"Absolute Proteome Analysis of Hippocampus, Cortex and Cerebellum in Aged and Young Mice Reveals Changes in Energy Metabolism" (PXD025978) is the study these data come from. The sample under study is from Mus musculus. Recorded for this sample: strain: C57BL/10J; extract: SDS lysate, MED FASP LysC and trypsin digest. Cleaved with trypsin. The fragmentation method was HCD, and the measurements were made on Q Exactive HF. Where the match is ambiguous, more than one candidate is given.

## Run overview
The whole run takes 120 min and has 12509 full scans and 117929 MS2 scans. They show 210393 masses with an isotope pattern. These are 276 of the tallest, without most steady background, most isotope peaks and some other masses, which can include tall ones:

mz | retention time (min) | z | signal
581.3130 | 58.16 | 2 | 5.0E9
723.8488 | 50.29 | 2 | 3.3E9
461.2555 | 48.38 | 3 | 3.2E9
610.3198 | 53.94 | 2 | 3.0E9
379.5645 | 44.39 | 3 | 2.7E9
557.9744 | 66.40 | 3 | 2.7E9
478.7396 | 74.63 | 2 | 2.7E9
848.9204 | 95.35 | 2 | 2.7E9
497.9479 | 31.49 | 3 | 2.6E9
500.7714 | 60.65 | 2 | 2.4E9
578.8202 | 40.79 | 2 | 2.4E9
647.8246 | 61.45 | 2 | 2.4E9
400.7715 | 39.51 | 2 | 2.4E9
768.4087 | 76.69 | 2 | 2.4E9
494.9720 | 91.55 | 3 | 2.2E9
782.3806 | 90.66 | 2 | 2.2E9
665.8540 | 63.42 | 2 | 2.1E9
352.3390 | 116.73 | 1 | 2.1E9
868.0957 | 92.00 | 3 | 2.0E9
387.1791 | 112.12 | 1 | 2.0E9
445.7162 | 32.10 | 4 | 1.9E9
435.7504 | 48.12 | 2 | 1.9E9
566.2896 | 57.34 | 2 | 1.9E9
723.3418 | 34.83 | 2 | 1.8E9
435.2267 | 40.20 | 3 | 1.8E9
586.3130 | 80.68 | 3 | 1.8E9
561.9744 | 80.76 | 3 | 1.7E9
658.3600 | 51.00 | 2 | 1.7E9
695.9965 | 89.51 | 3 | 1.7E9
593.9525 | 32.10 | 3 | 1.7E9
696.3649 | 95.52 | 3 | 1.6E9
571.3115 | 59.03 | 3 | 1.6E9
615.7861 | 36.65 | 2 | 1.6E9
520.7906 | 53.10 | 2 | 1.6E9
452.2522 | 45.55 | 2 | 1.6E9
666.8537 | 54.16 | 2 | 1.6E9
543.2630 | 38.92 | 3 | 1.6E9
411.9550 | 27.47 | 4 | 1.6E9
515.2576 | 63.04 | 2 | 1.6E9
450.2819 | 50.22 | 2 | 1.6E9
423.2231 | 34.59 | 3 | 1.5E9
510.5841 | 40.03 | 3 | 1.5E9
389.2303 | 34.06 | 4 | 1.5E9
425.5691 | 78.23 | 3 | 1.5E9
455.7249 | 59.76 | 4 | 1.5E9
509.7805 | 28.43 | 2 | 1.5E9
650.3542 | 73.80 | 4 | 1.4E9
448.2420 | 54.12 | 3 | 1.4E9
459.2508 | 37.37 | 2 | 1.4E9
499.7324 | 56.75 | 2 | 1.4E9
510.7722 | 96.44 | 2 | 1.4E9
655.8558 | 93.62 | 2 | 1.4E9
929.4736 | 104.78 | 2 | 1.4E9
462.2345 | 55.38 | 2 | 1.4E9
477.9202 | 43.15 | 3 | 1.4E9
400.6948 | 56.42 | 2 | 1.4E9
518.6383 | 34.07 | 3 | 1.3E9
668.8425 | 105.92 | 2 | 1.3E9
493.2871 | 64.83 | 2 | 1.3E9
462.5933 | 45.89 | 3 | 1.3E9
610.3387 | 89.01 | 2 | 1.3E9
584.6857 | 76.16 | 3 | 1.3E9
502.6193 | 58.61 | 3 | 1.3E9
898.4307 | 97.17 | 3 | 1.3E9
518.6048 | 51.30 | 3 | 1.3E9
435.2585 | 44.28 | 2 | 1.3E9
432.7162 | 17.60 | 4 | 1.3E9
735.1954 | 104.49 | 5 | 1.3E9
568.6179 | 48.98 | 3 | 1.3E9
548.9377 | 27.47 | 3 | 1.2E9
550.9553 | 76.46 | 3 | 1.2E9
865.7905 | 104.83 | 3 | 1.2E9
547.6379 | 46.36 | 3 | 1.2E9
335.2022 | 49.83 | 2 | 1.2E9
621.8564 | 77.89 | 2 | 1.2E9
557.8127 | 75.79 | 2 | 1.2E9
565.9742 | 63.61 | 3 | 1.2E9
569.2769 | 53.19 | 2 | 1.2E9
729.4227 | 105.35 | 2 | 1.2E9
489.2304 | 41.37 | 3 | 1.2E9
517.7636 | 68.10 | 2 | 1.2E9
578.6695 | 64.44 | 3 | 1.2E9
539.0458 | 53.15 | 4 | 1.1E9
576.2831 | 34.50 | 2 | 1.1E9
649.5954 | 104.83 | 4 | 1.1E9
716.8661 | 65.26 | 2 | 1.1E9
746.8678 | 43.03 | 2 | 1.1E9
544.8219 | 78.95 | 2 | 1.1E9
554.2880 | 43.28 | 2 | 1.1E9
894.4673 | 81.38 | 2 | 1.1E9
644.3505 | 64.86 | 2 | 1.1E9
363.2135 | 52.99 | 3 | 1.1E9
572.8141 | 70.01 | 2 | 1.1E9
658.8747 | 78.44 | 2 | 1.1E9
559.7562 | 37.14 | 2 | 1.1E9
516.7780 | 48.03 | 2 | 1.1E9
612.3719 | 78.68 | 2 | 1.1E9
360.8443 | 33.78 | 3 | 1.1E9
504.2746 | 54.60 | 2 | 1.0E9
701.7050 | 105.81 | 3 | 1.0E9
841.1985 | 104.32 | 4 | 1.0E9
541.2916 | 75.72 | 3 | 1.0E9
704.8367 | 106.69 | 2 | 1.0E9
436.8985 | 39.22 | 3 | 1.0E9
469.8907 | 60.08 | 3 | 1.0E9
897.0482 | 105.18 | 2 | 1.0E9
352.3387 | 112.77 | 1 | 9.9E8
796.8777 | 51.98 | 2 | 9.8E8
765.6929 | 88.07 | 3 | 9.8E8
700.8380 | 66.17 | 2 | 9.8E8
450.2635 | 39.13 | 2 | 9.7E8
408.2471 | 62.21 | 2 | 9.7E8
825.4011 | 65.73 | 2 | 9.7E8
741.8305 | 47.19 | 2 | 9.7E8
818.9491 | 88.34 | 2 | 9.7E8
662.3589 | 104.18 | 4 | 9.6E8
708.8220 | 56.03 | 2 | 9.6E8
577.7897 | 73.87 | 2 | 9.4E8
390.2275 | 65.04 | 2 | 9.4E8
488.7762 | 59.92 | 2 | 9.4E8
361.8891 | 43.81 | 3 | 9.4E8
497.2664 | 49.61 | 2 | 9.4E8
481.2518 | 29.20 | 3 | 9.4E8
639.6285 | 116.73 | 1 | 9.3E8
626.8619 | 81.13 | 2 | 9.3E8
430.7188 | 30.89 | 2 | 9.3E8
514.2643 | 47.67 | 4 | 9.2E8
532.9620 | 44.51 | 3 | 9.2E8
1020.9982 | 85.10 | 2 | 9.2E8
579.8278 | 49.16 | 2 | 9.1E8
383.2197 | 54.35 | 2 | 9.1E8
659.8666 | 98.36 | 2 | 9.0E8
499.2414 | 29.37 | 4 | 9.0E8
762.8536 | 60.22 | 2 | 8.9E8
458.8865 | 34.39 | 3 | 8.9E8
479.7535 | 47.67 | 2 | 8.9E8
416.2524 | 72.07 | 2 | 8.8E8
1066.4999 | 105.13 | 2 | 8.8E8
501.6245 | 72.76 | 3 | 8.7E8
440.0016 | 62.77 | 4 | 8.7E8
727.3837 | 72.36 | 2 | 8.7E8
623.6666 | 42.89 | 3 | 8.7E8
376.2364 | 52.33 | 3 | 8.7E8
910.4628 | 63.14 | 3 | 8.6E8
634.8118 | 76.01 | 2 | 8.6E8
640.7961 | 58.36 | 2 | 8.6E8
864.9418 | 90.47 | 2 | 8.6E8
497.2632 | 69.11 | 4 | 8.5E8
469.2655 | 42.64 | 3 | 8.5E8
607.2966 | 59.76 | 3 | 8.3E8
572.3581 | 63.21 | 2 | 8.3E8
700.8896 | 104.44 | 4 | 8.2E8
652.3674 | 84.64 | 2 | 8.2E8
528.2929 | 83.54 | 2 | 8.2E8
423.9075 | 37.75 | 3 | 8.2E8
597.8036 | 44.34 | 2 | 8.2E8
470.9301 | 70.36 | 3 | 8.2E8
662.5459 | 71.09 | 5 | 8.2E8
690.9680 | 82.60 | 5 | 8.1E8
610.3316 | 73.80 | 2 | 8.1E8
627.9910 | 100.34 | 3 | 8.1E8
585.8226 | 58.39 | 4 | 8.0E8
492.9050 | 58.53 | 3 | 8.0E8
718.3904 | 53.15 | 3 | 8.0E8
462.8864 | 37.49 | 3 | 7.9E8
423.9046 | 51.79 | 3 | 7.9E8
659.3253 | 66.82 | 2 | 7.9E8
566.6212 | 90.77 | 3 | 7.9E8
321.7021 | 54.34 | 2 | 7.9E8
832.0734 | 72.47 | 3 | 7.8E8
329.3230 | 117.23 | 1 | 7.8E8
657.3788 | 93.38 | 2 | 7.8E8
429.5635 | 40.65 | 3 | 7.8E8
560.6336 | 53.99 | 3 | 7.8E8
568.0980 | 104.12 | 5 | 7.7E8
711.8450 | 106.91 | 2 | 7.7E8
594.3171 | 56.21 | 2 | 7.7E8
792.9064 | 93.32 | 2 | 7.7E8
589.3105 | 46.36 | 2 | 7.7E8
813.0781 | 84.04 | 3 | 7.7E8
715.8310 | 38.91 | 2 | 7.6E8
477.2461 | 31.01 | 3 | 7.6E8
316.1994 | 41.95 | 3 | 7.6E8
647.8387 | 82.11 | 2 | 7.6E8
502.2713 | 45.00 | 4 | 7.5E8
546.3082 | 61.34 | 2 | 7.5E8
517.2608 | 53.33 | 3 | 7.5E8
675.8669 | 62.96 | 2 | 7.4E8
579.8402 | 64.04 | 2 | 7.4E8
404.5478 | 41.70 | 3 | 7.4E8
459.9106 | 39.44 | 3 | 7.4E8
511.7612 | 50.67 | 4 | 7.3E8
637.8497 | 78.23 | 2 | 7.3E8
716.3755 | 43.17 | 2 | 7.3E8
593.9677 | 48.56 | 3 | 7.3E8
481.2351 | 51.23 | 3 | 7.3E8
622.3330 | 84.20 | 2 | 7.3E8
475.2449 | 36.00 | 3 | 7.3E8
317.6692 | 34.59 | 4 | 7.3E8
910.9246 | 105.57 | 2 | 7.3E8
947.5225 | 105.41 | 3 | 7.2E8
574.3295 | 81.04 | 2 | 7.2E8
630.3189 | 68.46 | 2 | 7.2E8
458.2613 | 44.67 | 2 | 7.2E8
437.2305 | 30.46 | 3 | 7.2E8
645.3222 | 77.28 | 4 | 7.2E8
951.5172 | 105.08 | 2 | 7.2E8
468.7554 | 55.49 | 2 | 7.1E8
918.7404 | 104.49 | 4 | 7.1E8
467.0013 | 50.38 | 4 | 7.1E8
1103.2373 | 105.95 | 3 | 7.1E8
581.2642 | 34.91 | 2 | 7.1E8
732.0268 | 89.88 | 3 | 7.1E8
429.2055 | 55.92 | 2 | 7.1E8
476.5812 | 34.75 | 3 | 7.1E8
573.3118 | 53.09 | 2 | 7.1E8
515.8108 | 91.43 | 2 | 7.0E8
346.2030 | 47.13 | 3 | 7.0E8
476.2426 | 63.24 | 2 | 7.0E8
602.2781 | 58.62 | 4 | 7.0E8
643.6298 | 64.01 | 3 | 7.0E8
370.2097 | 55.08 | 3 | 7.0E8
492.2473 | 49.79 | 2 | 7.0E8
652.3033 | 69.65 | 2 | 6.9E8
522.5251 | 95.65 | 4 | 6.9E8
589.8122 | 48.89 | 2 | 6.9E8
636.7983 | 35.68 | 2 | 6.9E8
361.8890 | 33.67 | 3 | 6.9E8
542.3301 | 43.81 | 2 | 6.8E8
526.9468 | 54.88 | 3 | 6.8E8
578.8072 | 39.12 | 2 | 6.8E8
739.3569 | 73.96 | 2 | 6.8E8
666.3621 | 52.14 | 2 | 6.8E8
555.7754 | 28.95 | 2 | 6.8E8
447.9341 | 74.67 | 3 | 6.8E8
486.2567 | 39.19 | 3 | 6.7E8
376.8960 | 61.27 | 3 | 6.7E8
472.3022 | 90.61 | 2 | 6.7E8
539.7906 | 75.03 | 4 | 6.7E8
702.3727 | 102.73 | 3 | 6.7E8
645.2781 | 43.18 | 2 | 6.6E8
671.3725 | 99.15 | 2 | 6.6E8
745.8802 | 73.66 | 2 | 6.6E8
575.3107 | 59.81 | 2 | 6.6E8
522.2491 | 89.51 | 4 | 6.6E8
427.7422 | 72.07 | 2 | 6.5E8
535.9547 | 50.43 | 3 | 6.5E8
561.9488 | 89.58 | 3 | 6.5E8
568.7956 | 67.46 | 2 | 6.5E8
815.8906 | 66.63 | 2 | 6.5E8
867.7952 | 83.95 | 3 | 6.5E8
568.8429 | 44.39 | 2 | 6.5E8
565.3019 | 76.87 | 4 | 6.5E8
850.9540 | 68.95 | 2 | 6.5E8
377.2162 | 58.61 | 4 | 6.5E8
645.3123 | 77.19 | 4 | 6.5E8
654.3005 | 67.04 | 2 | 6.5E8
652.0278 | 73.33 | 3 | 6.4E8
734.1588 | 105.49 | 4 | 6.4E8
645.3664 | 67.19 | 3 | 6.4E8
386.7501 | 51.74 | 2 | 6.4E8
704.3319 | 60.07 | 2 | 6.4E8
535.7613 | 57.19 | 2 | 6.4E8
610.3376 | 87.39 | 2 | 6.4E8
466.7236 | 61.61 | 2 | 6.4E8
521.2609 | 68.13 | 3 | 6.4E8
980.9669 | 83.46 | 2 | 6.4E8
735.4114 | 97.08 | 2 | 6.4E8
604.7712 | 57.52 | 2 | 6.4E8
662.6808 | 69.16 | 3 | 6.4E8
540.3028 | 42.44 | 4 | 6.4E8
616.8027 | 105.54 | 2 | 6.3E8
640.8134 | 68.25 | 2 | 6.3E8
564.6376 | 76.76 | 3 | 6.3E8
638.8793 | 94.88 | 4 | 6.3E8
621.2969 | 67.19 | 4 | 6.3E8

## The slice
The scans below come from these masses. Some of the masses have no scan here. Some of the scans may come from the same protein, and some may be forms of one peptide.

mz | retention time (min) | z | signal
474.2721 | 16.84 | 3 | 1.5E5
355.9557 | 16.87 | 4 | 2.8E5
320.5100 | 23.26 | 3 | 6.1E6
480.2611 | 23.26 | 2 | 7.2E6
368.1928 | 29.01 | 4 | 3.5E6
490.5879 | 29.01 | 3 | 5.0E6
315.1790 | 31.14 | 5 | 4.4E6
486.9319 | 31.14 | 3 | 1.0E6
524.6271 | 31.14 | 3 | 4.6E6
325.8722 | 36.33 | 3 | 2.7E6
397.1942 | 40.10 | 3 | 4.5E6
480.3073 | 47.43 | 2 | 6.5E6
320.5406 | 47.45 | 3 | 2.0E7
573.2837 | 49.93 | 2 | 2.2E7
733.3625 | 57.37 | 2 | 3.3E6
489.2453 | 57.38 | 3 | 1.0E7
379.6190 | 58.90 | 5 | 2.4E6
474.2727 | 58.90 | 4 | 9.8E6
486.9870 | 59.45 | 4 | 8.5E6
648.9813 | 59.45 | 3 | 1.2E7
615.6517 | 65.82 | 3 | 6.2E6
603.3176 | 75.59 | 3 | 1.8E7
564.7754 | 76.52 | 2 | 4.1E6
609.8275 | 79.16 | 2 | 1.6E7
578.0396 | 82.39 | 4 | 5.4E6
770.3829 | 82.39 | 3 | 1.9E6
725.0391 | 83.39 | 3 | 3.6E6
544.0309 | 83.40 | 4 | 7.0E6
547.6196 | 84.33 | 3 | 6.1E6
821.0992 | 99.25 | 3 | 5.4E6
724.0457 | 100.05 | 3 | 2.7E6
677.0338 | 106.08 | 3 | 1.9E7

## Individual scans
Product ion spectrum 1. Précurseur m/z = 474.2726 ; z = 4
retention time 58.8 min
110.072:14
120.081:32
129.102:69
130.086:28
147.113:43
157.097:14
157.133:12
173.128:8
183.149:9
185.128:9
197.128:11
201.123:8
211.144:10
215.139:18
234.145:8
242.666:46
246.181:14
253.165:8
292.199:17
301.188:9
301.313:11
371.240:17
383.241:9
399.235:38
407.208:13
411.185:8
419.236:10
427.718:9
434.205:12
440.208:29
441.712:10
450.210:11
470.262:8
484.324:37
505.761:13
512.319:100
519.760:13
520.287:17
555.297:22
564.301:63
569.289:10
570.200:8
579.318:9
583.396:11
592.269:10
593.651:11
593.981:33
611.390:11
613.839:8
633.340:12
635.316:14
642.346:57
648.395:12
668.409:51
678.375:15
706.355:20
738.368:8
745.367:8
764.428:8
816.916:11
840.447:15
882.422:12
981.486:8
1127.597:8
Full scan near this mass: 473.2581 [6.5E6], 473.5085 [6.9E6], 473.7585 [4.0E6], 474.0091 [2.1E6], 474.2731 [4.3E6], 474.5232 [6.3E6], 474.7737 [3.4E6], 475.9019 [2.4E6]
Assignment: LREIVGVSTVWRDHVK
Estimated confidence: 0.99
Fragment matches: imm(H) 110.072 | y1-H2O 129.102 | y1-NH3 130.086 | y1 147.113 | int. VG 157.097 | int. TV-CO 173.128 | int. TV 201.123 | y2 246.181 | b2-NH3 253.165 | a3 371.240 | y3 383.241 | b3 399.235 | y7++ 470.262 | a4 484.324 | b4 512.319 | y9-H2O++ 555.297 | y9++ 564.301 | a5 583.396 | b5 611.390 | y10++ 613.839 | y11-H2O++ 633.340 | y11++ 642.346 | b6 668.409 | y6 840.447 | y9 1127.597

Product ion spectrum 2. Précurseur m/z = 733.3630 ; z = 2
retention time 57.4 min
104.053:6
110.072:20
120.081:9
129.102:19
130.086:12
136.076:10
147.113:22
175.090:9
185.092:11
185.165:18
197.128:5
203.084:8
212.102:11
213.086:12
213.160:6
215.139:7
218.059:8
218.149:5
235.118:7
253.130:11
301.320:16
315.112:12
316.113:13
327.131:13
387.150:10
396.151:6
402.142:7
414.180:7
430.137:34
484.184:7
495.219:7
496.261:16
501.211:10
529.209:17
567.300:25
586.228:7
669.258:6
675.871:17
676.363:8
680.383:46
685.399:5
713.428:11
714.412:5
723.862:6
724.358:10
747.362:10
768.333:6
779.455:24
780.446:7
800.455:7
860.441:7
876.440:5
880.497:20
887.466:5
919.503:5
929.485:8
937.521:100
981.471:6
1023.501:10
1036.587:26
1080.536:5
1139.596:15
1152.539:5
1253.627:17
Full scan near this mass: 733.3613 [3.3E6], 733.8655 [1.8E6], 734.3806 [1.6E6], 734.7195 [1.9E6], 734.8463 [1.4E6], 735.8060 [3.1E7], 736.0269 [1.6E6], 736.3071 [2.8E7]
Assignment: DPNCVGTVLASRPH
Estimated confidence: 0.99
Fragment matches: imm(H) 110.072 | int. CV-CO 175.090 | a2 185.092 | int. VL-CO 185.165 | int. CV 203.084 | int. PN 212.102 | b2 213.086 | int. VL 213.160 | int. NC 218.059 | y2-H2O 235.118 | y2 253.130 | int. PNC 315.112 | b3 327.131 | a4 402.142 | int. PNCV 414.180 | b4 430.137 | y4 496.261 | a5 501.211 | b5 529.209 | y5 567.300 | b6 586.228 | b7-H2O 669.258 | y6 680.383 | p-H2O++ 724.358 | b8-H2O 768.333 | y7 779.455 | y8 880.497 | y9-H2O 919.503 | y9 937.521 | y10 1036.587 | y11 1139.596 | y12 1253.627

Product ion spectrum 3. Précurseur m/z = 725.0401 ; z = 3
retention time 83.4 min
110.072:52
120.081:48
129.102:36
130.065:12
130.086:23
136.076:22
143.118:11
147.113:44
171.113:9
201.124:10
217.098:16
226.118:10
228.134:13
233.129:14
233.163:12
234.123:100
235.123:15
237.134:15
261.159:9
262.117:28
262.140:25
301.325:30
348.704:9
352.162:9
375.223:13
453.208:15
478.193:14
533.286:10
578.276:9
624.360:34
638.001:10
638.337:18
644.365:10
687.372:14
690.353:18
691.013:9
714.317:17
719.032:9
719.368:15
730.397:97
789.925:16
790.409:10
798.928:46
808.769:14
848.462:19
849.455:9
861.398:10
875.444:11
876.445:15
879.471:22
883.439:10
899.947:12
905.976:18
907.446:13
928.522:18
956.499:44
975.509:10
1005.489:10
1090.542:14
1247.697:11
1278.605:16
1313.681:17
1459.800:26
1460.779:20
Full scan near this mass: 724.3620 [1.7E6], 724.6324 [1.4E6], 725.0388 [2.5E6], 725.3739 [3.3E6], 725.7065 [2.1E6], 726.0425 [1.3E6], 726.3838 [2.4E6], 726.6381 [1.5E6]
Assignment: NFTDVHPDYGARIQALLDK
Estimated confidence: 0.99
Fragment matches: imm(H) 110.072 | imm(F) 120.081 | y1-H2O 129.102 | y1-NH3 130.086 | imm(Y) 136.076 | y1 147.113 | a2 234.123 | int. VH 237.134 | b2 262.117 | y2 262.140 | int. DVH 352.162 | y3 375.223 | int. TDVH 453.208 | b4 478.193 | y11++ 624.360 | y17+++ 638.001 | y17+++ 13C 638.337 | b6 714.317 | p-H2O+++ 719.032 | p-NH3+++ 719.368 | y13++ 730.397 | y14-H2O++ 789.925 | y14-NH3++ 790.409 | y14++ 798.928 | y15++ 848.462 | b16++ 899.947 | y16++ 905.976 | b17++ 956.499 | b18-NH3++ 1005.489 | y11 1247.697 | y13 1459.800

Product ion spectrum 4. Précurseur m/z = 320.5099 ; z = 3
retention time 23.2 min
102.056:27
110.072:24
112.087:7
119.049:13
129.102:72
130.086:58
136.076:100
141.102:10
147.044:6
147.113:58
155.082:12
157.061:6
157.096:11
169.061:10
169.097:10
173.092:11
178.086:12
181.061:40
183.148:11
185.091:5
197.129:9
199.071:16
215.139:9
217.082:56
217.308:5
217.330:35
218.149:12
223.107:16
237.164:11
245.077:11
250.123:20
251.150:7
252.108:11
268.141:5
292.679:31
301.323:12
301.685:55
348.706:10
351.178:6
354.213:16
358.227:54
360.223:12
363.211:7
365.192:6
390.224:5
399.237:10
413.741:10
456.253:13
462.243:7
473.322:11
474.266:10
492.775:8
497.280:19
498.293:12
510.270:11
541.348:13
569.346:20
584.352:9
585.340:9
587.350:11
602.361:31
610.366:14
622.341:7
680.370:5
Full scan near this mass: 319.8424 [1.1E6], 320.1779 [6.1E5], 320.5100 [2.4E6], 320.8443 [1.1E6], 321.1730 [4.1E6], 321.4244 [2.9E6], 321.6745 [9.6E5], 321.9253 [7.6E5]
Assignment: DELERVAK
Estimated confidence: 0.99
Fragment matches: imm(E) 102.056 | imm(R-NH3) 112.087 | y1-H2O 129.102 | y1-NH3 130.086 | y1 147.113 | a2 217.082 | y2 218.149 | y4++ 237.164 | b2 245.077 | y5-H2O++ 292.679 | y5++ 301.685 | y6++ 358.227 | int. LER 399.237 | y7-H2O++ 413.741 | int. ERVA 456.253 | y4 473.322 | y5-H2O 584.352 | y5-NH3 585.340 | y5 602.361

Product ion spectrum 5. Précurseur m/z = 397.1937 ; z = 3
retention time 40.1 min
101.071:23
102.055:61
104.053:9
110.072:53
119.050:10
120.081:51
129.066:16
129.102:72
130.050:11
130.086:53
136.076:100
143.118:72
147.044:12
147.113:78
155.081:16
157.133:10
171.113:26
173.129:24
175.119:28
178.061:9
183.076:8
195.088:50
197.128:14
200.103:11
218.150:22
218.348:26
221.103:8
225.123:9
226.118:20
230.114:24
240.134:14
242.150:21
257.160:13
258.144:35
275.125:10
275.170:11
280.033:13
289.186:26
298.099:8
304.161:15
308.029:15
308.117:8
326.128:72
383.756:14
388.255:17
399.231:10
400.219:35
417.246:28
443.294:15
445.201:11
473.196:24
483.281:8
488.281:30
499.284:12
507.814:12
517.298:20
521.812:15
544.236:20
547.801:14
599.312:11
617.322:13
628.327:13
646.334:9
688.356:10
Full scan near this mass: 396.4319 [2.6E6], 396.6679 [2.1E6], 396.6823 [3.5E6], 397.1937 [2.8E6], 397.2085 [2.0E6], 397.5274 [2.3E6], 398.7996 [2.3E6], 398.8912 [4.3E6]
Assignment: GHMFAEELQK
Estimated confidence: 0.99
Fragment matches: imm(Q) 101.071 | imm(E) 102.055 | imm(M) 104.053 | imm(H) 110.072 | imm(F) 120.081 | y1-H2O 129.102 | y1-NH3 130.086 | y1 147.113 | b2 195.088 | y2-H2O 257.160 | y2-NH3 258.144 | y2 275.170 | b3-H2O 308.117 | b3 326.128 | y3 388.255 | a4 445.201 | b4 473.196 | y4-H2O 499.284 | y4 517.298 | b5 544.236 | y5-H2O 628.327 | y5 646.334

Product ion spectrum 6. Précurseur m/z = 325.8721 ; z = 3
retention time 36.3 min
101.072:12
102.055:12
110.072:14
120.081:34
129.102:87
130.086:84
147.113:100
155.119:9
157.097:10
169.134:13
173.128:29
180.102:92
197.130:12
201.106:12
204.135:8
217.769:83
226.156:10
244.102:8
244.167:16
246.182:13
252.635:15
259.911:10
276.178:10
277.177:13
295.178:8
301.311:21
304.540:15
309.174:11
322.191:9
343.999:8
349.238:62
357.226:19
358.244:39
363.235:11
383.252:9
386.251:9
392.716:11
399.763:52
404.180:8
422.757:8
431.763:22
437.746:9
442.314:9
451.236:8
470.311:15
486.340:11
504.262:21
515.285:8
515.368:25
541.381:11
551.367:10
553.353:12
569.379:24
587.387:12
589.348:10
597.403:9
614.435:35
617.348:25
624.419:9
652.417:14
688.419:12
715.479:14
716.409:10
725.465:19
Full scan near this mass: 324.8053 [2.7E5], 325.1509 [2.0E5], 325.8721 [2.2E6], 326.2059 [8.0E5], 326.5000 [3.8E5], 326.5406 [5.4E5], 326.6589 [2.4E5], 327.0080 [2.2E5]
Assignment: LM[Oxidation]TVRIVK
Estimated confidence: 0.99
Fragment matches: y1-H2O 129.102 | y1-NH3 130.086 | y1 147.113 | b2-CH4SO 197.130 | y2 246.182 | p-CH4SO+++ 304.540 | b5++ 309.174 | y6-H2O++ 349.238 | int. TVR 357.226 | y6++ 358.244 | y7-CH4SO++ 399.763 | y7-H2O++ 422.757 | y7++ 431.763 | int. TVRI 470.311 | int. M[Oxidation]TVR 504.262 | y4 515.368 | a5 589.348 | y5-NH3 597.403 | y5 614.435 | b5 617.348 | y6 715.479

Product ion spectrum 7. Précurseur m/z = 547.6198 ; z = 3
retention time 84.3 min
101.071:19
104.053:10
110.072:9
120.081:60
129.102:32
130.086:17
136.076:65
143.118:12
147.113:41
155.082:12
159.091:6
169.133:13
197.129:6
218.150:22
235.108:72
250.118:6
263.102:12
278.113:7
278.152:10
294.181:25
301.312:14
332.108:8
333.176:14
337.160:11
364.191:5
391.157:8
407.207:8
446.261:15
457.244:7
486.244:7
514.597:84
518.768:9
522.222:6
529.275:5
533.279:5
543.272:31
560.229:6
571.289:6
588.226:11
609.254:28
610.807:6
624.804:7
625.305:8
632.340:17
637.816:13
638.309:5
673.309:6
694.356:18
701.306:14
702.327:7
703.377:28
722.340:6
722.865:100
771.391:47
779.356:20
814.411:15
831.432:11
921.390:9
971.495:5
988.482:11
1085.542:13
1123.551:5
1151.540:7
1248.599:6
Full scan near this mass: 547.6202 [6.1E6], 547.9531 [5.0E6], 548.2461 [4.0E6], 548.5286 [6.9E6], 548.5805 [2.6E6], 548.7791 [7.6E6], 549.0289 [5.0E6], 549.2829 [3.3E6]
Assignment: VPGITRDSIMNYFK
Estimated confidence: 0.99
Fragment matches: imm(M) 104.053 | imm(F) 120.081 | y1-H2O 129.102 | y1-NH3 130.086 | imm(Y) 136.076 | y1 147.113 | a2 169.133 | b2 197.129 | y2 294.181 | y3 457.244 | y13+++ 514.597 | y4 571.289 | y10++ 637.816 | y11++ 694.356 | y5 702.327 | y12++ 722.865 | y13++ 771.391
Likely also present: GMDHFLYGLSDEMK, 3+, precursor 548.24. Ions: y2 278.152 | y4 522.222 | b5 588.226 | y5 609.254 | b6 701.306 | y6 722.340 | y7 779.356 | b8 921.390

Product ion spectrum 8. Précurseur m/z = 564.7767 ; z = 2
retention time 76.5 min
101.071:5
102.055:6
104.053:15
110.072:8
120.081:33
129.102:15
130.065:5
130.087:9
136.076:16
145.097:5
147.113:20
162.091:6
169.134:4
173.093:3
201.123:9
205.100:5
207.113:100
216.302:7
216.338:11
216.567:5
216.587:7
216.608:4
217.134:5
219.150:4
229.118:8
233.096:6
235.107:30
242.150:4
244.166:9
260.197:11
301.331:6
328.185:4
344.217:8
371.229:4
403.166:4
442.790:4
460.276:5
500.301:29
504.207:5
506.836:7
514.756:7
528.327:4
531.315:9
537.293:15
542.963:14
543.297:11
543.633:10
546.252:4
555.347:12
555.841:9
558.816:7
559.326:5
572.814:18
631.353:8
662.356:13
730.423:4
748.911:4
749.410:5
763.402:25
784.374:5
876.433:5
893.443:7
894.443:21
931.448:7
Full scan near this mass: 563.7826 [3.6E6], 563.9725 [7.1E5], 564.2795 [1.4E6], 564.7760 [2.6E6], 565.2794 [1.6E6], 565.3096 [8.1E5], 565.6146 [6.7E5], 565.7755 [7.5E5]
Assignment: SFMTMAAEIK
Estimated confidence: 0.99
Fragment matches: imm(E) 102.055 | imm(M) 104.053 | imm(F) 120.081 | y1-H2O 129.102 | y1-NH3 130.087 | y1 147.113 | int. MT-CO 205.100 | a2 207.113 | int. MT 233.096 | b2 235.107 | y2 260.197 | y3-H2O 371.229 | int. MAAE 403.166 | y4 460.276 | y5 531.315 | y6 662.356 | y7 763.402 | y8-H2O 876.433 | y8 894.443

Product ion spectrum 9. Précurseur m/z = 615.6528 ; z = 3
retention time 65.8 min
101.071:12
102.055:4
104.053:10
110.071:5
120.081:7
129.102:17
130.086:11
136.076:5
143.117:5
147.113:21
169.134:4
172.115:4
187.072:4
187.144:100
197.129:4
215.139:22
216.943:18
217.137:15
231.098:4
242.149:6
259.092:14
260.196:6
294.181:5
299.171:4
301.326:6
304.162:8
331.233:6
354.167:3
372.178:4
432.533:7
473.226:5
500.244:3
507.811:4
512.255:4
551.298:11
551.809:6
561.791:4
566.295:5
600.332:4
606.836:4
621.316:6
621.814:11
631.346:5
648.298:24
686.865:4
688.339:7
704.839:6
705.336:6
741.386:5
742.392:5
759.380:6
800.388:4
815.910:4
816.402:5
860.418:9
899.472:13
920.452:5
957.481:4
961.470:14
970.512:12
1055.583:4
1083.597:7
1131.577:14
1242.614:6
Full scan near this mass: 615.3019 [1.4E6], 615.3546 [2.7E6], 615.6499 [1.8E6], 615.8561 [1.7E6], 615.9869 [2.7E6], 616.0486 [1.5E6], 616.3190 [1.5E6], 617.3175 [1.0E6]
Assignment: none found
Seems to contain ions of: VRMNVLADALK, 2+, precursor 615.35. Ions: y1 147.113 | y2 260.196 | y3 331.233 | b5 600.332 | b8 899.472 | b9 970.512 | b10 1083.597

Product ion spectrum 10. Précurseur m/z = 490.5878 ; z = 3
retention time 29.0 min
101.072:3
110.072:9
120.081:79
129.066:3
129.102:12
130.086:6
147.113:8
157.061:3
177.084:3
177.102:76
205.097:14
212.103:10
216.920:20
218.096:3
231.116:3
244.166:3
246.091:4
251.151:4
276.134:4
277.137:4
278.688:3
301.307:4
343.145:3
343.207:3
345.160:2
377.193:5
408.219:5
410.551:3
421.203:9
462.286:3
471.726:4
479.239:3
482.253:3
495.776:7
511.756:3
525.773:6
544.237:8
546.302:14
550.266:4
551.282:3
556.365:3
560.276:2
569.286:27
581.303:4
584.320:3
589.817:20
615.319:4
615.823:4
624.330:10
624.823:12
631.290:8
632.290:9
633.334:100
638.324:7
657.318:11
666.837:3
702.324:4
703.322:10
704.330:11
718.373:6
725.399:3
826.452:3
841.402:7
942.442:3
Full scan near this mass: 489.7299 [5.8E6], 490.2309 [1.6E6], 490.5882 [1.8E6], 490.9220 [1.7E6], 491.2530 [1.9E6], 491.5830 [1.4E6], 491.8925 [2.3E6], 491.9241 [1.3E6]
Assignment: GFSSTFTGERRPK
Estimated confidence: 0.99
Fragment matches: imm(F) 120.081 | y1-H2O 129.102 | y1-NH3 130.086 | y1 147.113 | a2 177.102 | b2 205.097 | y2 244.166 | y4++ 278.688 | y5++ 343.207 | y8++ 495.776 | y9++ 546.302 | y4 556.365 | y10-NH3++ 581.303 | y10++ 589.817 | y11-H2O++ 624.330 | y11-NH3++ 624.823 | y11++ 633.334 | y6-NH3 725.399 | y7-NH3 826.452

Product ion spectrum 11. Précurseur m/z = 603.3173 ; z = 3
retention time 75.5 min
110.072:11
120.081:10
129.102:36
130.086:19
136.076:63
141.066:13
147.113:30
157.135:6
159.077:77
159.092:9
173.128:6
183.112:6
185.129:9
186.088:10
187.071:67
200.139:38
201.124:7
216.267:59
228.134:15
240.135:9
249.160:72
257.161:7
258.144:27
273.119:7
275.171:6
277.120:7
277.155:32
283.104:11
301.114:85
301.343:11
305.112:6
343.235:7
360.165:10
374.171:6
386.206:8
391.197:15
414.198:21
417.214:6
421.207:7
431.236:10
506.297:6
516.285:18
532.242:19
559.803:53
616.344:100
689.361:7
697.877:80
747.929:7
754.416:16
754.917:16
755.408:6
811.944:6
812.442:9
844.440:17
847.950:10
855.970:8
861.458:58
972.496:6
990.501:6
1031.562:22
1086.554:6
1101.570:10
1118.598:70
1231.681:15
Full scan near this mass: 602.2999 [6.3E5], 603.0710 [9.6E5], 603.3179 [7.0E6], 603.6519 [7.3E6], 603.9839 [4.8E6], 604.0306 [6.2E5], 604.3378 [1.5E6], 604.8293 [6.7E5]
Assignment: DANLYISGLPRTMTQK
Estimated confidence: 0.99
Fragment matches: y1-H2O 129.102 | y1-NH3 130.086 | imm(Y) 136.076 | y1 147.113 | a2 159.077 | int. IS-CO 173.128 | int. IS-H2O 183.112 | int. AN 186.088 | b2 187.071 | int. NL-CO 200.139 | int. IS 201.124 | int. NL 228.134 | int. LY-CO 249.160 | y2-H2O 257.161 | y2-NH3 258.144 | a3 273.119 | y2 275.171 | int. LY 277.155 | b3-H2O 283.104 | b3 301.114 | a4 386.206 | int. NLY 391.197 | b4 414.198 | int. YISG 421.207 | y7++ 431.236 | y9++ 516.285 | y10++ 559.803 | y11++ 616.344 | y12-NH3++ 689.361 | y12++ 697.877 | y13++ 754.416 | y13++ 13C 754.917 | y7-NH3 844.440 | y7 861.458 | y9 1031.562 | y10-NH3 1101.570 | y10 1118.598 | y11 1231.681

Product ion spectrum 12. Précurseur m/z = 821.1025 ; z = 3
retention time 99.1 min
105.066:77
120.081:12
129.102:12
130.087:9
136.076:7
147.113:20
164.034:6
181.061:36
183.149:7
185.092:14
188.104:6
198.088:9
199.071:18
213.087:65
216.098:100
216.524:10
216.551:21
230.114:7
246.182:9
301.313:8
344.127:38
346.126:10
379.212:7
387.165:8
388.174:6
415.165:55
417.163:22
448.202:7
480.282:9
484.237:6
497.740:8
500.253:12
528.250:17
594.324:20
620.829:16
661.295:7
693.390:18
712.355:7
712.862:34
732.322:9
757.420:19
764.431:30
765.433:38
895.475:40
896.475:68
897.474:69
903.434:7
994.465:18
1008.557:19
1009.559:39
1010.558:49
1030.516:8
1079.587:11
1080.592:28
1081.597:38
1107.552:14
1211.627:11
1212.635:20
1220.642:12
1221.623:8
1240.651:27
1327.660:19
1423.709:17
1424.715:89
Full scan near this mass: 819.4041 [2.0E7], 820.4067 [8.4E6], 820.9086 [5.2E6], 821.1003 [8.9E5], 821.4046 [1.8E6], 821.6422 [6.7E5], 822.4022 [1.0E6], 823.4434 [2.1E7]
Assignment: MRDSYIEVLLPLGTDPELRDK at M+1
Estimated confidence: 0.85
Other candidates: something unlisted (prob. 0.15)
Fragment matches: y1-H2O 129.102 | y1-NH3 130.087 | imm(Y) 136.076 | y1 147.113 | y6++ 379.212 | b7++ 448.202 | b8++ 497.740 | y11++ 620.829 | y6 757.420 | b8 994.465 | y9 1030.516 | b9 1107.552 | b10 1220.642 | y11 1240.651

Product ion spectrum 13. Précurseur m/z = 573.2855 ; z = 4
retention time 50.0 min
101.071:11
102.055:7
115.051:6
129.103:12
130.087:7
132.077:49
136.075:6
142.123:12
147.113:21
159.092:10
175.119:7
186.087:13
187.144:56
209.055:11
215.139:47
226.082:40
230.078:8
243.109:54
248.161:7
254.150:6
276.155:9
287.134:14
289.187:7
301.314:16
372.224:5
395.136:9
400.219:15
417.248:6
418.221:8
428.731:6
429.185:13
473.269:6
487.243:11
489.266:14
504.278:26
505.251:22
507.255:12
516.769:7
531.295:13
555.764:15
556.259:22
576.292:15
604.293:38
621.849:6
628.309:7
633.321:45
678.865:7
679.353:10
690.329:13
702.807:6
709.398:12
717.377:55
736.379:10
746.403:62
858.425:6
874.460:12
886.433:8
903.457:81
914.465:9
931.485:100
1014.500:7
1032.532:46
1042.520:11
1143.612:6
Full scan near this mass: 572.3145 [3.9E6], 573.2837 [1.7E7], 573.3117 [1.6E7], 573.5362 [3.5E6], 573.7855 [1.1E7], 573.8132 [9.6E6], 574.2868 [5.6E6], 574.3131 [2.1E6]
Assignment: RFNSANEDNVTQVRTFYTK
Estimated confidence: 0.90
Fragment matches: imm(Q) 101.071 | imm(E) 102.055 | y1-H2O 129.103 | y1-NH3 130.087 | imm(Y) 136.075 | y1 147.113 | y2 248.161 | b3 418.221 | b4-H2O 487.243 | b4 505.251 | b5 576.292 | y10++ 621.849 | y11++ 678.865 | b6 690.329 | y12++ 736.379 | y9 1143.612
Likely also present: ITGQLESLER, 2+, precursor 573.31. Ions: y1 175.119 | b2 215.139 | b4 400.219 | y3 417.248 | y4 504.278 | y5 633.321 | y6 746.403 | y7 874.460 | y8 931.485 | y9 1032.532

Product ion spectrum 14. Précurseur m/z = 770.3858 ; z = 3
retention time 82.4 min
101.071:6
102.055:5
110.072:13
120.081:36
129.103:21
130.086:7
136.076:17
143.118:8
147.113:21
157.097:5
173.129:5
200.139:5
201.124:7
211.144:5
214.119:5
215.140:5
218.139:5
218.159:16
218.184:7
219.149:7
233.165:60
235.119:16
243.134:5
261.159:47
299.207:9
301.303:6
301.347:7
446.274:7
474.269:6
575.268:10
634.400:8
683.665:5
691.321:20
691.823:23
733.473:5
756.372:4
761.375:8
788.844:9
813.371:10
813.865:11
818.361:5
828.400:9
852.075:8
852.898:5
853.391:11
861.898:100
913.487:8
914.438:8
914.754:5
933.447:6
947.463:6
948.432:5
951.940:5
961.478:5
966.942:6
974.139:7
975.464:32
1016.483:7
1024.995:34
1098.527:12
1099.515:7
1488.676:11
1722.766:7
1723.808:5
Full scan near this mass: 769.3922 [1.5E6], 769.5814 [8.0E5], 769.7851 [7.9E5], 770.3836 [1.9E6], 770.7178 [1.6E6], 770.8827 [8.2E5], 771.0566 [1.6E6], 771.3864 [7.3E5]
Assignment: IFVGGIPHNCGETELREYFK
Estimated confidence: 0.90
Fragment matches: imm(E) 102.055 | imm(H) 110.072 | imm(F) 120.081 | y1-H2O 129.103 | y1-NH3 130.086 | imm(Y) 136.076 | y1 147.113 | int. VG 157.097 | int. IP 211.144 | int. VGG 214.119 | int. EL-CO 215.140 | a2 233.165 | int. PH 235.119 | int. EL 243.134 | b2 261.159 | a5 446.274 | b5 474.269 | y18+++ 683.665 | y13++ 813.371 | y14-H2O++ 852.898 | y14-NH3++ 853.391 | y14++ 861.898 | y17-NH3++ 966.942 | y17++ 975.464 | y18-NH3++ 1016.483 | y18++ 1024.995 | y19++ 1098.527 | y12 1488.676

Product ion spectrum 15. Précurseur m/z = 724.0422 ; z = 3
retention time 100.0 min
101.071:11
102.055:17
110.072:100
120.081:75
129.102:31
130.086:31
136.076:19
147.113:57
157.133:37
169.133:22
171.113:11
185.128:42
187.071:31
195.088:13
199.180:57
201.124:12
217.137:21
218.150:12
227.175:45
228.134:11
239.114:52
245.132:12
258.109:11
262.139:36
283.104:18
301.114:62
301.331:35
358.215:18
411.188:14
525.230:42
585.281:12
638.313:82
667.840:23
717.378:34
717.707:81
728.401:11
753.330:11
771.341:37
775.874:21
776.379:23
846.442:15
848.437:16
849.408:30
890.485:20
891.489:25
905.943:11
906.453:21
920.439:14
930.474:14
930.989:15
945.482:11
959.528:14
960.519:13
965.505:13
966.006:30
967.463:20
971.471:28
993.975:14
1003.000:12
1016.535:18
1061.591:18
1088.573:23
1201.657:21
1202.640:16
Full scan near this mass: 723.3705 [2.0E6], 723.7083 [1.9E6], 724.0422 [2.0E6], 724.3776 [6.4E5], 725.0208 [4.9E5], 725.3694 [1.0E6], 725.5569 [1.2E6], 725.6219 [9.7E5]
Assignment: HTAFQEGPVLELERWIDK at M+2
Estimated confidence: 0.99
Fragment matches: imm(Q) 101.071 | imm(E) 102.055 | imm(H) 110.072 | imm(F) 120.081 | y1-H2O 129.102 | y1-NH3 130.086 | y1 147.113 | b2 239.114 | y2 262.139 | b5 585.281 | p-H2O+++ 717.378 | p-NH3+++ 717.707 | b7-H2O 753.330 | b7 771.341 | y6 846.442 | b16-NH3++ 945.482 | y7 959.528 | y16++ 965.505 | y16++ 13C 966.006 | b9 967.463 | b17-NH3++ 1003.000 | y8 1088.573 | y9 1201.657

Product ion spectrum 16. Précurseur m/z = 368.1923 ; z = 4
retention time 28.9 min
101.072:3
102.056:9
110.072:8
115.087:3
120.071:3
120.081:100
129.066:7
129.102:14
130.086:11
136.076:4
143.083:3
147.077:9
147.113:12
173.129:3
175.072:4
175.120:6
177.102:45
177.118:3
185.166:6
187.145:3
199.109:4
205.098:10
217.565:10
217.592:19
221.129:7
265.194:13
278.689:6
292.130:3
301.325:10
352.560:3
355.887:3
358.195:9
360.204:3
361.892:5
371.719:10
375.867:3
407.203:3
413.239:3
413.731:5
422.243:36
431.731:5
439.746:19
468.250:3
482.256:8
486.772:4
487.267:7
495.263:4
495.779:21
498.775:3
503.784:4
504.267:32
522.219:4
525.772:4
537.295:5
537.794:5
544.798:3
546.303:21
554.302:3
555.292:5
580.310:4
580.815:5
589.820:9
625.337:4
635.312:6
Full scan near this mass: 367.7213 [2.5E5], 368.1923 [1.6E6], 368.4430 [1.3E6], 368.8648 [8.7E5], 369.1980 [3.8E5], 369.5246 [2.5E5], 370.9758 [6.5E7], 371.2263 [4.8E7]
Same neutral mass as scan 10, at another charge and at about the same time. Shared peaks include scan 10's b2, y1, y4++, y8++, y9++ and y10++.
Assignment: GFSSTFTGERRPK
Estimated confidence: 0.99
Fragment matches: imm(E) 102.056 | imm(F) 120.081 | y1-H2O 129.102 | y1-NH3 130.086 | int. SS-CO 147.077 | y1 147.113 | int. SS 175.072 | a2 177.102 | b2 205.098 | y4++ 278.689 | b3 292.130 | y6++ 371.719 | y7-H2O++ 413.239 | y7-NH3++ 413.731 | y7++ 422.243 | y8-H2O++ 486.772 | y8-NH3++ 487.267 | y8++ 495.779 | y9-H2O++ 537.295 | y9-NH3++ 537.794 | y9++ 546.303 | y10-H2O++ 580.815 | y10++ 589.820

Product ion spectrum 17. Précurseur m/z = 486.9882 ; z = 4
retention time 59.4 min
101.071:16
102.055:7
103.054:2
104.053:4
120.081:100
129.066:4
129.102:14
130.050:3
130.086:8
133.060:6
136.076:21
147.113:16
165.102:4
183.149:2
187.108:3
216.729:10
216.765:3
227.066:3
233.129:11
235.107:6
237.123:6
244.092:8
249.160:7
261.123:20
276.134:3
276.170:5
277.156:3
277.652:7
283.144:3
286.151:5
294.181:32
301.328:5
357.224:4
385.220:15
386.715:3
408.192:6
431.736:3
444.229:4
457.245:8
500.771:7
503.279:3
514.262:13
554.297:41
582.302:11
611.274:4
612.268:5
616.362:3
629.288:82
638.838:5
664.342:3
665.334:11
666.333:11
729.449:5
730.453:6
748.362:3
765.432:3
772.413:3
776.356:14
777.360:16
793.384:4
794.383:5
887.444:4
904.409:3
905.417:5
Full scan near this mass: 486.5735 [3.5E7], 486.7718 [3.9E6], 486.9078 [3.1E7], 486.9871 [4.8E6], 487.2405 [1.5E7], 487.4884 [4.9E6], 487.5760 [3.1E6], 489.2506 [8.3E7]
Assignment: TYGESMLYLDGQRHFK
Estimated confidence: 0.90
Fragment matches: imm(Q) 101.071 | imm(E) 102.055 | imm(M) 104.053 | imm(F) 120.081 | y1-H2O 129.102 | y1-NH3 130.086 | imm(Y) 136.076 | y1 147.113 | a2 237.123 | y2-H2O 276.170 | y2-NH3 277.156 | y2 294.181 | y6++ 386.715 | int. MLY 408.192 | y7++ 444.229 | y8++ 500.771 | y9++ 582.302 | y10++ 638.838 | y6 772.413 | y7 887.444
Likely also present: REVEDFQPYFK, 3+, precursor 486.57. Ions: b2 286.151 | b3 385.220 | y3 457.245 | b4 514.262 | y4 554.297 | b5 629.288 | b6 776.356

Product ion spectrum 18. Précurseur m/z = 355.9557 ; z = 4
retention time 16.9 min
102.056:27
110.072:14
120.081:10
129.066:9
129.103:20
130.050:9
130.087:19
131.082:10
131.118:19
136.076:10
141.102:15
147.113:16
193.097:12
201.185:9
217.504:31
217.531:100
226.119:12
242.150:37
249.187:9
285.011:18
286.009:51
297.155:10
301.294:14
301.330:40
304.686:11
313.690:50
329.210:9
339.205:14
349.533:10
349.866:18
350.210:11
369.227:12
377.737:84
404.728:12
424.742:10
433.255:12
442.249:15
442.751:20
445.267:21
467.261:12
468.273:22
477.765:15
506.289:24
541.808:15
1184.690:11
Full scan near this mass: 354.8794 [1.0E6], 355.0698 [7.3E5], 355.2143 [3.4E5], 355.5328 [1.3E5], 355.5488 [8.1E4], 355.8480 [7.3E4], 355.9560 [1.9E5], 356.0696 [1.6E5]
Assignment: LQPAGAEPTRPRK
Estimated confidence: 0.99
Fragment matches: imm(E) 102.056 | y1-H2O 129.103 | y1-NH3 130.087 | y1 147.113 | int. PAG 226.119 | b2 242.150 | int. QPA 297.155 | y5++ 329.210 | b3 339.205 | y6-NH3++ 369.227 | y6++ 377.737 | y7-H2O++ 433.255 | b5 467.261 | y9++ 506.289 | y10++ 541.808

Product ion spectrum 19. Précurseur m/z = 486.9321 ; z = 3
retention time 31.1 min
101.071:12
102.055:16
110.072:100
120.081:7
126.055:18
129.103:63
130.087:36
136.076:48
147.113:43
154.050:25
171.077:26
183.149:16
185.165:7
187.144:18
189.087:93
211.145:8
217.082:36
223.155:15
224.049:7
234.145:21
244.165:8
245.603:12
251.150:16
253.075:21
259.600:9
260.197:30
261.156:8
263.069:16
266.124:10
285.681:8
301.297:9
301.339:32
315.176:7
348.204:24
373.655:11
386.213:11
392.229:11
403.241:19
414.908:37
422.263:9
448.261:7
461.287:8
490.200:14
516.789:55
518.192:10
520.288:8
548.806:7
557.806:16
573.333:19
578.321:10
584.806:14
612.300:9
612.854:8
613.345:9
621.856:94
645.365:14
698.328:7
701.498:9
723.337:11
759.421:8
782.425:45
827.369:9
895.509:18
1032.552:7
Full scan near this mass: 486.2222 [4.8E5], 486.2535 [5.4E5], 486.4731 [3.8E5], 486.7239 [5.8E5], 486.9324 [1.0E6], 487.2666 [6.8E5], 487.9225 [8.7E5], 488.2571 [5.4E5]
Assignment: SEPLHIHQVRDK
Estimated confidence: 0.99
Fragment matches: imm(Q) 101.071 | imm(E) 102.055 | imm(H) 110.072 | y1-H2O 129.103 | y1-NH3 130.087 | y1 147.113 | int. PL-CO 183.149 | a2 189.087 | int. PL 211.145 | b2 217.082 | int. LH-CO 223.155 | int. LH 251.150 | int. HQ 266.124 | int. PLH 348.204 | y10+++ 414.908 | y7++ 448.261 | int. PLHI 461.287 | y8++ 516.789 | y9++ 573.333 | y10-H2O++ 612.854 | y10-NH3++ 613.345 | y10++ 621.856 | y5 645.365 | y6 782.425 | y7 895.509

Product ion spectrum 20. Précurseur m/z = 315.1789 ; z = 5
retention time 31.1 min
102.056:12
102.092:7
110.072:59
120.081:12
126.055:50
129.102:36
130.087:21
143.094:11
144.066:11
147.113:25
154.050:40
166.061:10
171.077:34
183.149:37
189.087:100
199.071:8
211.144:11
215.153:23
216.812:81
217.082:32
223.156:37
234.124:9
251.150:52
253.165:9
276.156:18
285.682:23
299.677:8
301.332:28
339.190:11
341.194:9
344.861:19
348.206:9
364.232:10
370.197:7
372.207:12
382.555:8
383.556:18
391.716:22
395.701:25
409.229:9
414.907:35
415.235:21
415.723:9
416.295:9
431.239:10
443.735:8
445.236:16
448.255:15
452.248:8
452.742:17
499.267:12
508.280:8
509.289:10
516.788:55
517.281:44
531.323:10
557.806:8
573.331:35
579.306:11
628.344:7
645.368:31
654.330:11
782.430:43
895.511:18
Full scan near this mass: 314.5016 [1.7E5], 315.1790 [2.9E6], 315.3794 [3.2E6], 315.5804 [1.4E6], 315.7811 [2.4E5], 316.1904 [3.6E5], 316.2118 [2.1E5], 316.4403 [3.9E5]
Compared with scan 19, the neutral mass is about 113.08 Da heavier. The two peak together, so the shorter may have broken off the longer in the ion source. The peaks in common include that scan's y1, y5, y6, y7, y7++, y8++, y9++ and y10+++.
Assignment: ISEPLHIHQVRDK
Estimated confidence: 0.99
Fragment matches: imm(E) 102.056 | imm(H) 110.072 | y1-H2O 129.102 | y1-NH3 130.087 | y1 147.113 | y8+++ 344.861 | int. PLH 348.206 | int. LHI 364.232 | y9+++ 382.555 | y6++ 391.716 | y10+++ 414.907 | y7++ 448.255 | y8-NH3++ 508.280 | y8++ 516.788 | y9++ 573.331 | y5-NH3 628.344 | y5 645.368 | y6 782.430 | y7 895.511

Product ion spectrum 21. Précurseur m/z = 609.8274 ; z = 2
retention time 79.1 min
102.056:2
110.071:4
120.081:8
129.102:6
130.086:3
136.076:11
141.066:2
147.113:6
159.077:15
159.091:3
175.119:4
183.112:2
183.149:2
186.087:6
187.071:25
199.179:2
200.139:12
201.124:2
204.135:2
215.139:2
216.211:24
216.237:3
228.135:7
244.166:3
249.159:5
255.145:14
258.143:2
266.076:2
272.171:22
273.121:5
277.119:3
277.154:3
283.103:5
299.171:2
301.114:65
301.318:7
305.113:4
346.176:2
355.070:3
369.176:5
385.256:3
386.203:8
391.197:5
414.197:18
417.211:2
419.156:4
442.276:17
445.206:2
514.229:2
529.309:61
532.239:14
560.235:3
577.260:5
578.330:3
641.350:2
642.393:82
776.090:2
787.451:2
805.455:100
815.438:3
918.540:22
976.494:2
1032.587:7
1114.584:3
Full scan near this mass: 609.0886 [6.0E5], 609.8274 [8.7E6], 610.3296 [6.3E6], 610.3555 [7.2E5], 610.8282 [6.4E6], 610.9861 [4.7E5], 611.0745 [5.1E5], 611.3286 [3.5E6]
Against scan 11, this peptide measures about 589.29 Da lighter. Recurring here: scan 11's b2, b3 and b4. Moved by the same mass: that scan's y7 to 272.171 (y2 here), y9 to 442.276 (y4 here), y10 to 529.309 (y5 here), y11 to 642.393 (y6 here).
Assignment: DANLYISGLPR
Estimated confidence: 0.99
Fragment matches: imm(Y) 136.076 | a2 159.077 | y1 175.119 | int. IS-H2O 183.112 | int. AN 186.087 | b2 187.071 | int. NL-CO 200.139 | int. IS 201.124 | int. NL 228.135 | int. LY-CO 249.159 | y2-NH3 255.145 | int. ISG 258.143 | y2 272.171 | a3 273.121 | int. LY 277.154 | b3-H2O 283.103 | int. ANL 299.171 | b3 301.114 | y3 385.256 | a4 386.203 | int. NLY 391.197 | b4 414.197 | y4 442.276 | y5 529.309 | b5-NH3 560.235 | b5 577.260 | y6 642.393 | y7-H2O 787.451 | y7 805.455 | y8 918.540 | y9 1032.587

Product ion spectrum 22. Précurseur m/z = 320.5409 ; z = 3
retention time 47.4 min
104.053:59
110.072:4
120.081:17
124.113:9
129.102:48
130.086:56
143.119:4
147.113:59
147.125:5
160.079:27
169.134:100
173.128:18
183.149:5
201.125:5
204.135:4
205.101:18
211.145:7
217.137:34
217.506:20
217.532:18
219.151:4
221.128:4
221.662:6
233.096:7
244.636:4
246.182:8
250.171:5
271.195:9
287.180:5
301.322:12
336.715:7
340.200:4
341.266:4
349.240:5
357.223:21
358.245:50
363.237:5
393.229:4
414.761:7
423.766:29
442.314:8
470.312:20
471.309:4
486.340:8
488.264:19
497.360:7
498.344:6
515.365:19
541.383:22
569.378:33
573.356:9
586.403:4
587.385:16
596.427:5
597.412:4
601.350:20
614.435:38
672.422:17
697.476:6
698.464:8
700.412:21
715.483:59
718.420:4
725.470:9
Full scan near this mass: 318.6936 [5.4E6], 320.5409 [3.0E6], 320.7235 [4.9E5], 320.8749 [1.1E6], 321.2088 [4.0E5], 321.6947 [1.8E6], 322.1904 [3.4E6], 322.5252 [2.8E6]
Relative to scan 6, this peptide measures about 15.99 Da lighter. Recurring here: scan 6's y1, y2, y4, y5, y6 and y6++. Moved by the same mass, divided by the ion's charge: that scan's b5 to 601.350, y7++ to 423.766.
Assignment: LMTVRIVK
Estimated confidence: 0.99
Fragment matches: imm(M) 104.053 | y1-H2O 129.102 | y1-NH3 130.086 | y1 147.113 | int. TV-CO 173.128 | int. TV 201.125 | int. MT-CO 205.101 | a2 217.137 | int. MT 233.096 | y2 246.182 | y6-H2O++ 349.240 | int. TVR 357.223 | y6++ 358.245 | y7-H2O++ 414.761 | y7++ 423.766 | int. TVRI 470.312 | int. MTVR 488.264 | y4-H2O 497.360 | y4-NH3 498.344 | y4 515.365 | a5 573.356 | y5-NH3 597.412 | b5 601.350 | y5 614.435 | y6-H2O 697.476 | y6 715.483

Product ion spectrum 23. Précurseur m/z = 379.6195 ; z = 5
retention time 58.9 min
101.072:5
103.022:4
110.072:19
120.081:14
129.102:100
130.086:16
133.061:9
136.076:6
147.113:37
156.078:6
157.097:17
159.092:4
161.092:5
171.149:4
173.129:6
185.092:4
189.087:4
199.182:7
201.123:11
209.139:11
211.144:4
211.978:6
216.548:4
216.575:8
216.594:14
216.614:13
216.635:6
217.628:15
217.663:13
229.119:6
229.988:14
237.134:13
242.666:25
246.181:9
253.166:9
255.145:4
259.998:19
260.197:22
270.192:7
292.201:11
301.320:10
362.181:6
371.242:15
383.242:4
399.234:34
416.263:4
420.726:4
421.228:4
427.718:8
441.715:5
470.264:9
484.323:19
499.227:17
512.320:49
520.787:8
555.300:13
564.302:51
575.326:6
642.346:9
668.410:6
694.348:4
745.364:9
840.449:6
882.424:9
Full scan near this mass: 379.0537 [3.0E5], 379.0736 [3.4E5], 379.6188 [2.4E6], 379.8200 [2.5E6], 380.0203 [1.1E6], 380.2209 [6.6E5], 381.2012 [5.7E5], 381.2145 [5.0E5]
Same neutral mass as scan 1, in a different charge state and at about the same time. Recurring here: scan 1's b6, y1, y2, y3, y6, y7++, y9++ and y11++.
Assignment: LREIVGVSTVWRDHVK
Estimated confidence: 0.99
Fragment matches: imm(H) 110.072 | y1-H2O 129.102 | y1-NH3 130.086 | y1 147.113 | imm(W) 159.092 | y2 246.181 | b2-NH3 253.166 | b2 270.192 | a3 371.242 | y3 383.242 | b3 399.234 | y6++ 420.726 | y6++ 13C 421.228 | y7++ 470.264 | a4 484.323 | b4 512.320 | y8++ 520.787 | y9-H2O++ 555.300 | y9++ 564.302 | y11++ 642.346 | b6 668.410 | y6 840.449

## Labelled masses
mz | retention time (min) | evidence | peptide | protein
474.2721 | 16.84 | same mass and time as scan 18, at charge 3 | LQPAGAEPTRPRK | Eloa
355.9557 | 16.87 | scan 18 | LQPAGAEPTRPRK | Eloa
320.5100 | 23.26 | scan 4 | DELERVAK | Rps5
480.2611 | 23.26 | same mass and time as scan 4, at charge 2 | DELERVAK | Rps5
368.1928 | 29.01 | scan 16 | GFSSTFTGERRPK | Mmab
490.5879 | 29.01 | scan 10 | GFSSTFTGERRPK | Mmab
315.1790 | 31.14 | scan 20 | ISEPLHIHQVRDK | Acot9
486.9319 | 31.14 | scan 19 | SEPLHIHQVRDK | Acot9
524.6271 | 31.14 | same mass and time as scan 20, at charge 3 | ISEPLHIHQVRDK | Acot9
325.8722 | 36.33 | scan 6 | LM[Oxidation]TVRIVK | Rps5
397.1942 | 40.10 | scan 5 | GHMFAEELQK | Mmab
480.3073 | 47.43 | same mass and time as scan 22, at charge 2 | LMTVRIVK | Rps5
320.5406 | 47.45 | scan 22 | LMTVRIVK | Rps5
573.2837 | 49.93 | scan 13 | RFNSANEDNVTQVRTFYTK | Cat
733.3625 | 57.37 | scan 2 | DPNCVGTVLASRPH | Dazap1
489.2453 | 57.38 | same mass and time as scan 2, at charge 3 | DPNCVGTVLASRPH | Dazap1
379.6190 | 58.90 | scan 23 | LREIVGVSTVWRDHVK | Acot9
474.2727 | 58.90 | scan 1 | LREIVGVSTVWRDHVK | Acot9
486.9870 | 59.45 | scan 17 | TYGESMLYLDGQRHFK | Acot9 (or a close relative)
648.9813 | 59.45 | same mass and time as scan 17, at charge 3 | TYGESMLYLDGQRHFK | Acot9 (or a close relative)
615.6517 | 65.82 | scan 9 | unlabelled | -
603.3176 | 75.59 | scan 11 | DANLYISGLPRTMTQK | Elavl1
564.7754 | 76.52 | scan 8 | SFMTMAAEIK | Rab1a
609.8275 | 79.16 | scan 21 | DANLYISGLPR | Elavl1
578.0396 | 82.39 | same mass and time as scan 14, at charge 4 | IFVGGIPHNCGETELREYFK | Dazap1
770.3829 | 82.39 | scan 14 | IFVGGIPHNCGETELREYFK | Dazap1
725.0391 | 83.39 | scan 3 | NFTDVHPDYGARIQALLDK | Cat
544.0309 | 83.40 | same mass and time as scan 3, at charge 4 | NFTDVHPDYGARIQALLDK | Cat
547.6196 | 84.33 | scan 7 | VPGITRDSIMNYFK | Crot
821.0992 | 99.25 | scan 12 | MRDSYIEVLLPLGTDPELRDK at M+1 | Acot9
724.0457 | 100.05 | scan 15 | HTAFQEGPVLELERWIDK at M+2 | Mmab
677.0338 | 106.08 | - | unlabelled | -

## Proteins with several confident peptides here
- Scans 1, 12, 17, 19, 20 and 23: 5 peptides of Acyl-coenzyme A thioesterase 9, mitochondrial (Acot9, Q9R0X4). These scans cover residues 30-58, 82-102 and 408-423 of its 439 residues. 1 of the peptides could also come from a close relative.
- Scans 2 and 14: 2 peptides of DAZ-associated protein 1 (Dazap1, Q9JII5). These scans cover residues 60-73 and 115-134 of its 406 residues.
- Scans 3 and 13: 2 peptides of Catalase (Cat, P24270). These scans cover residues 431-449 and 481-499 of its 527 residues.
- Scans 4, 6 and 22: 2 peptides of Small ribosomal subunit protein uS7 (Rps5, P97461). These scans cover residues 87-94 and 194-201 of its 204 residues.
- Scans 5, 10, 15 and 16: 3 peptides of Corrinoid adenosyltransferase MMAB (Mmab, Q9D273). These scans cover residues 60-72, 101-110 and 136-153 of its 237 residues.
- Scans 11 and 21: 2 peptides of ELAV-like protein 1 (Elavl1, P70372). These scans cover residues 105-120 of its 326 residues.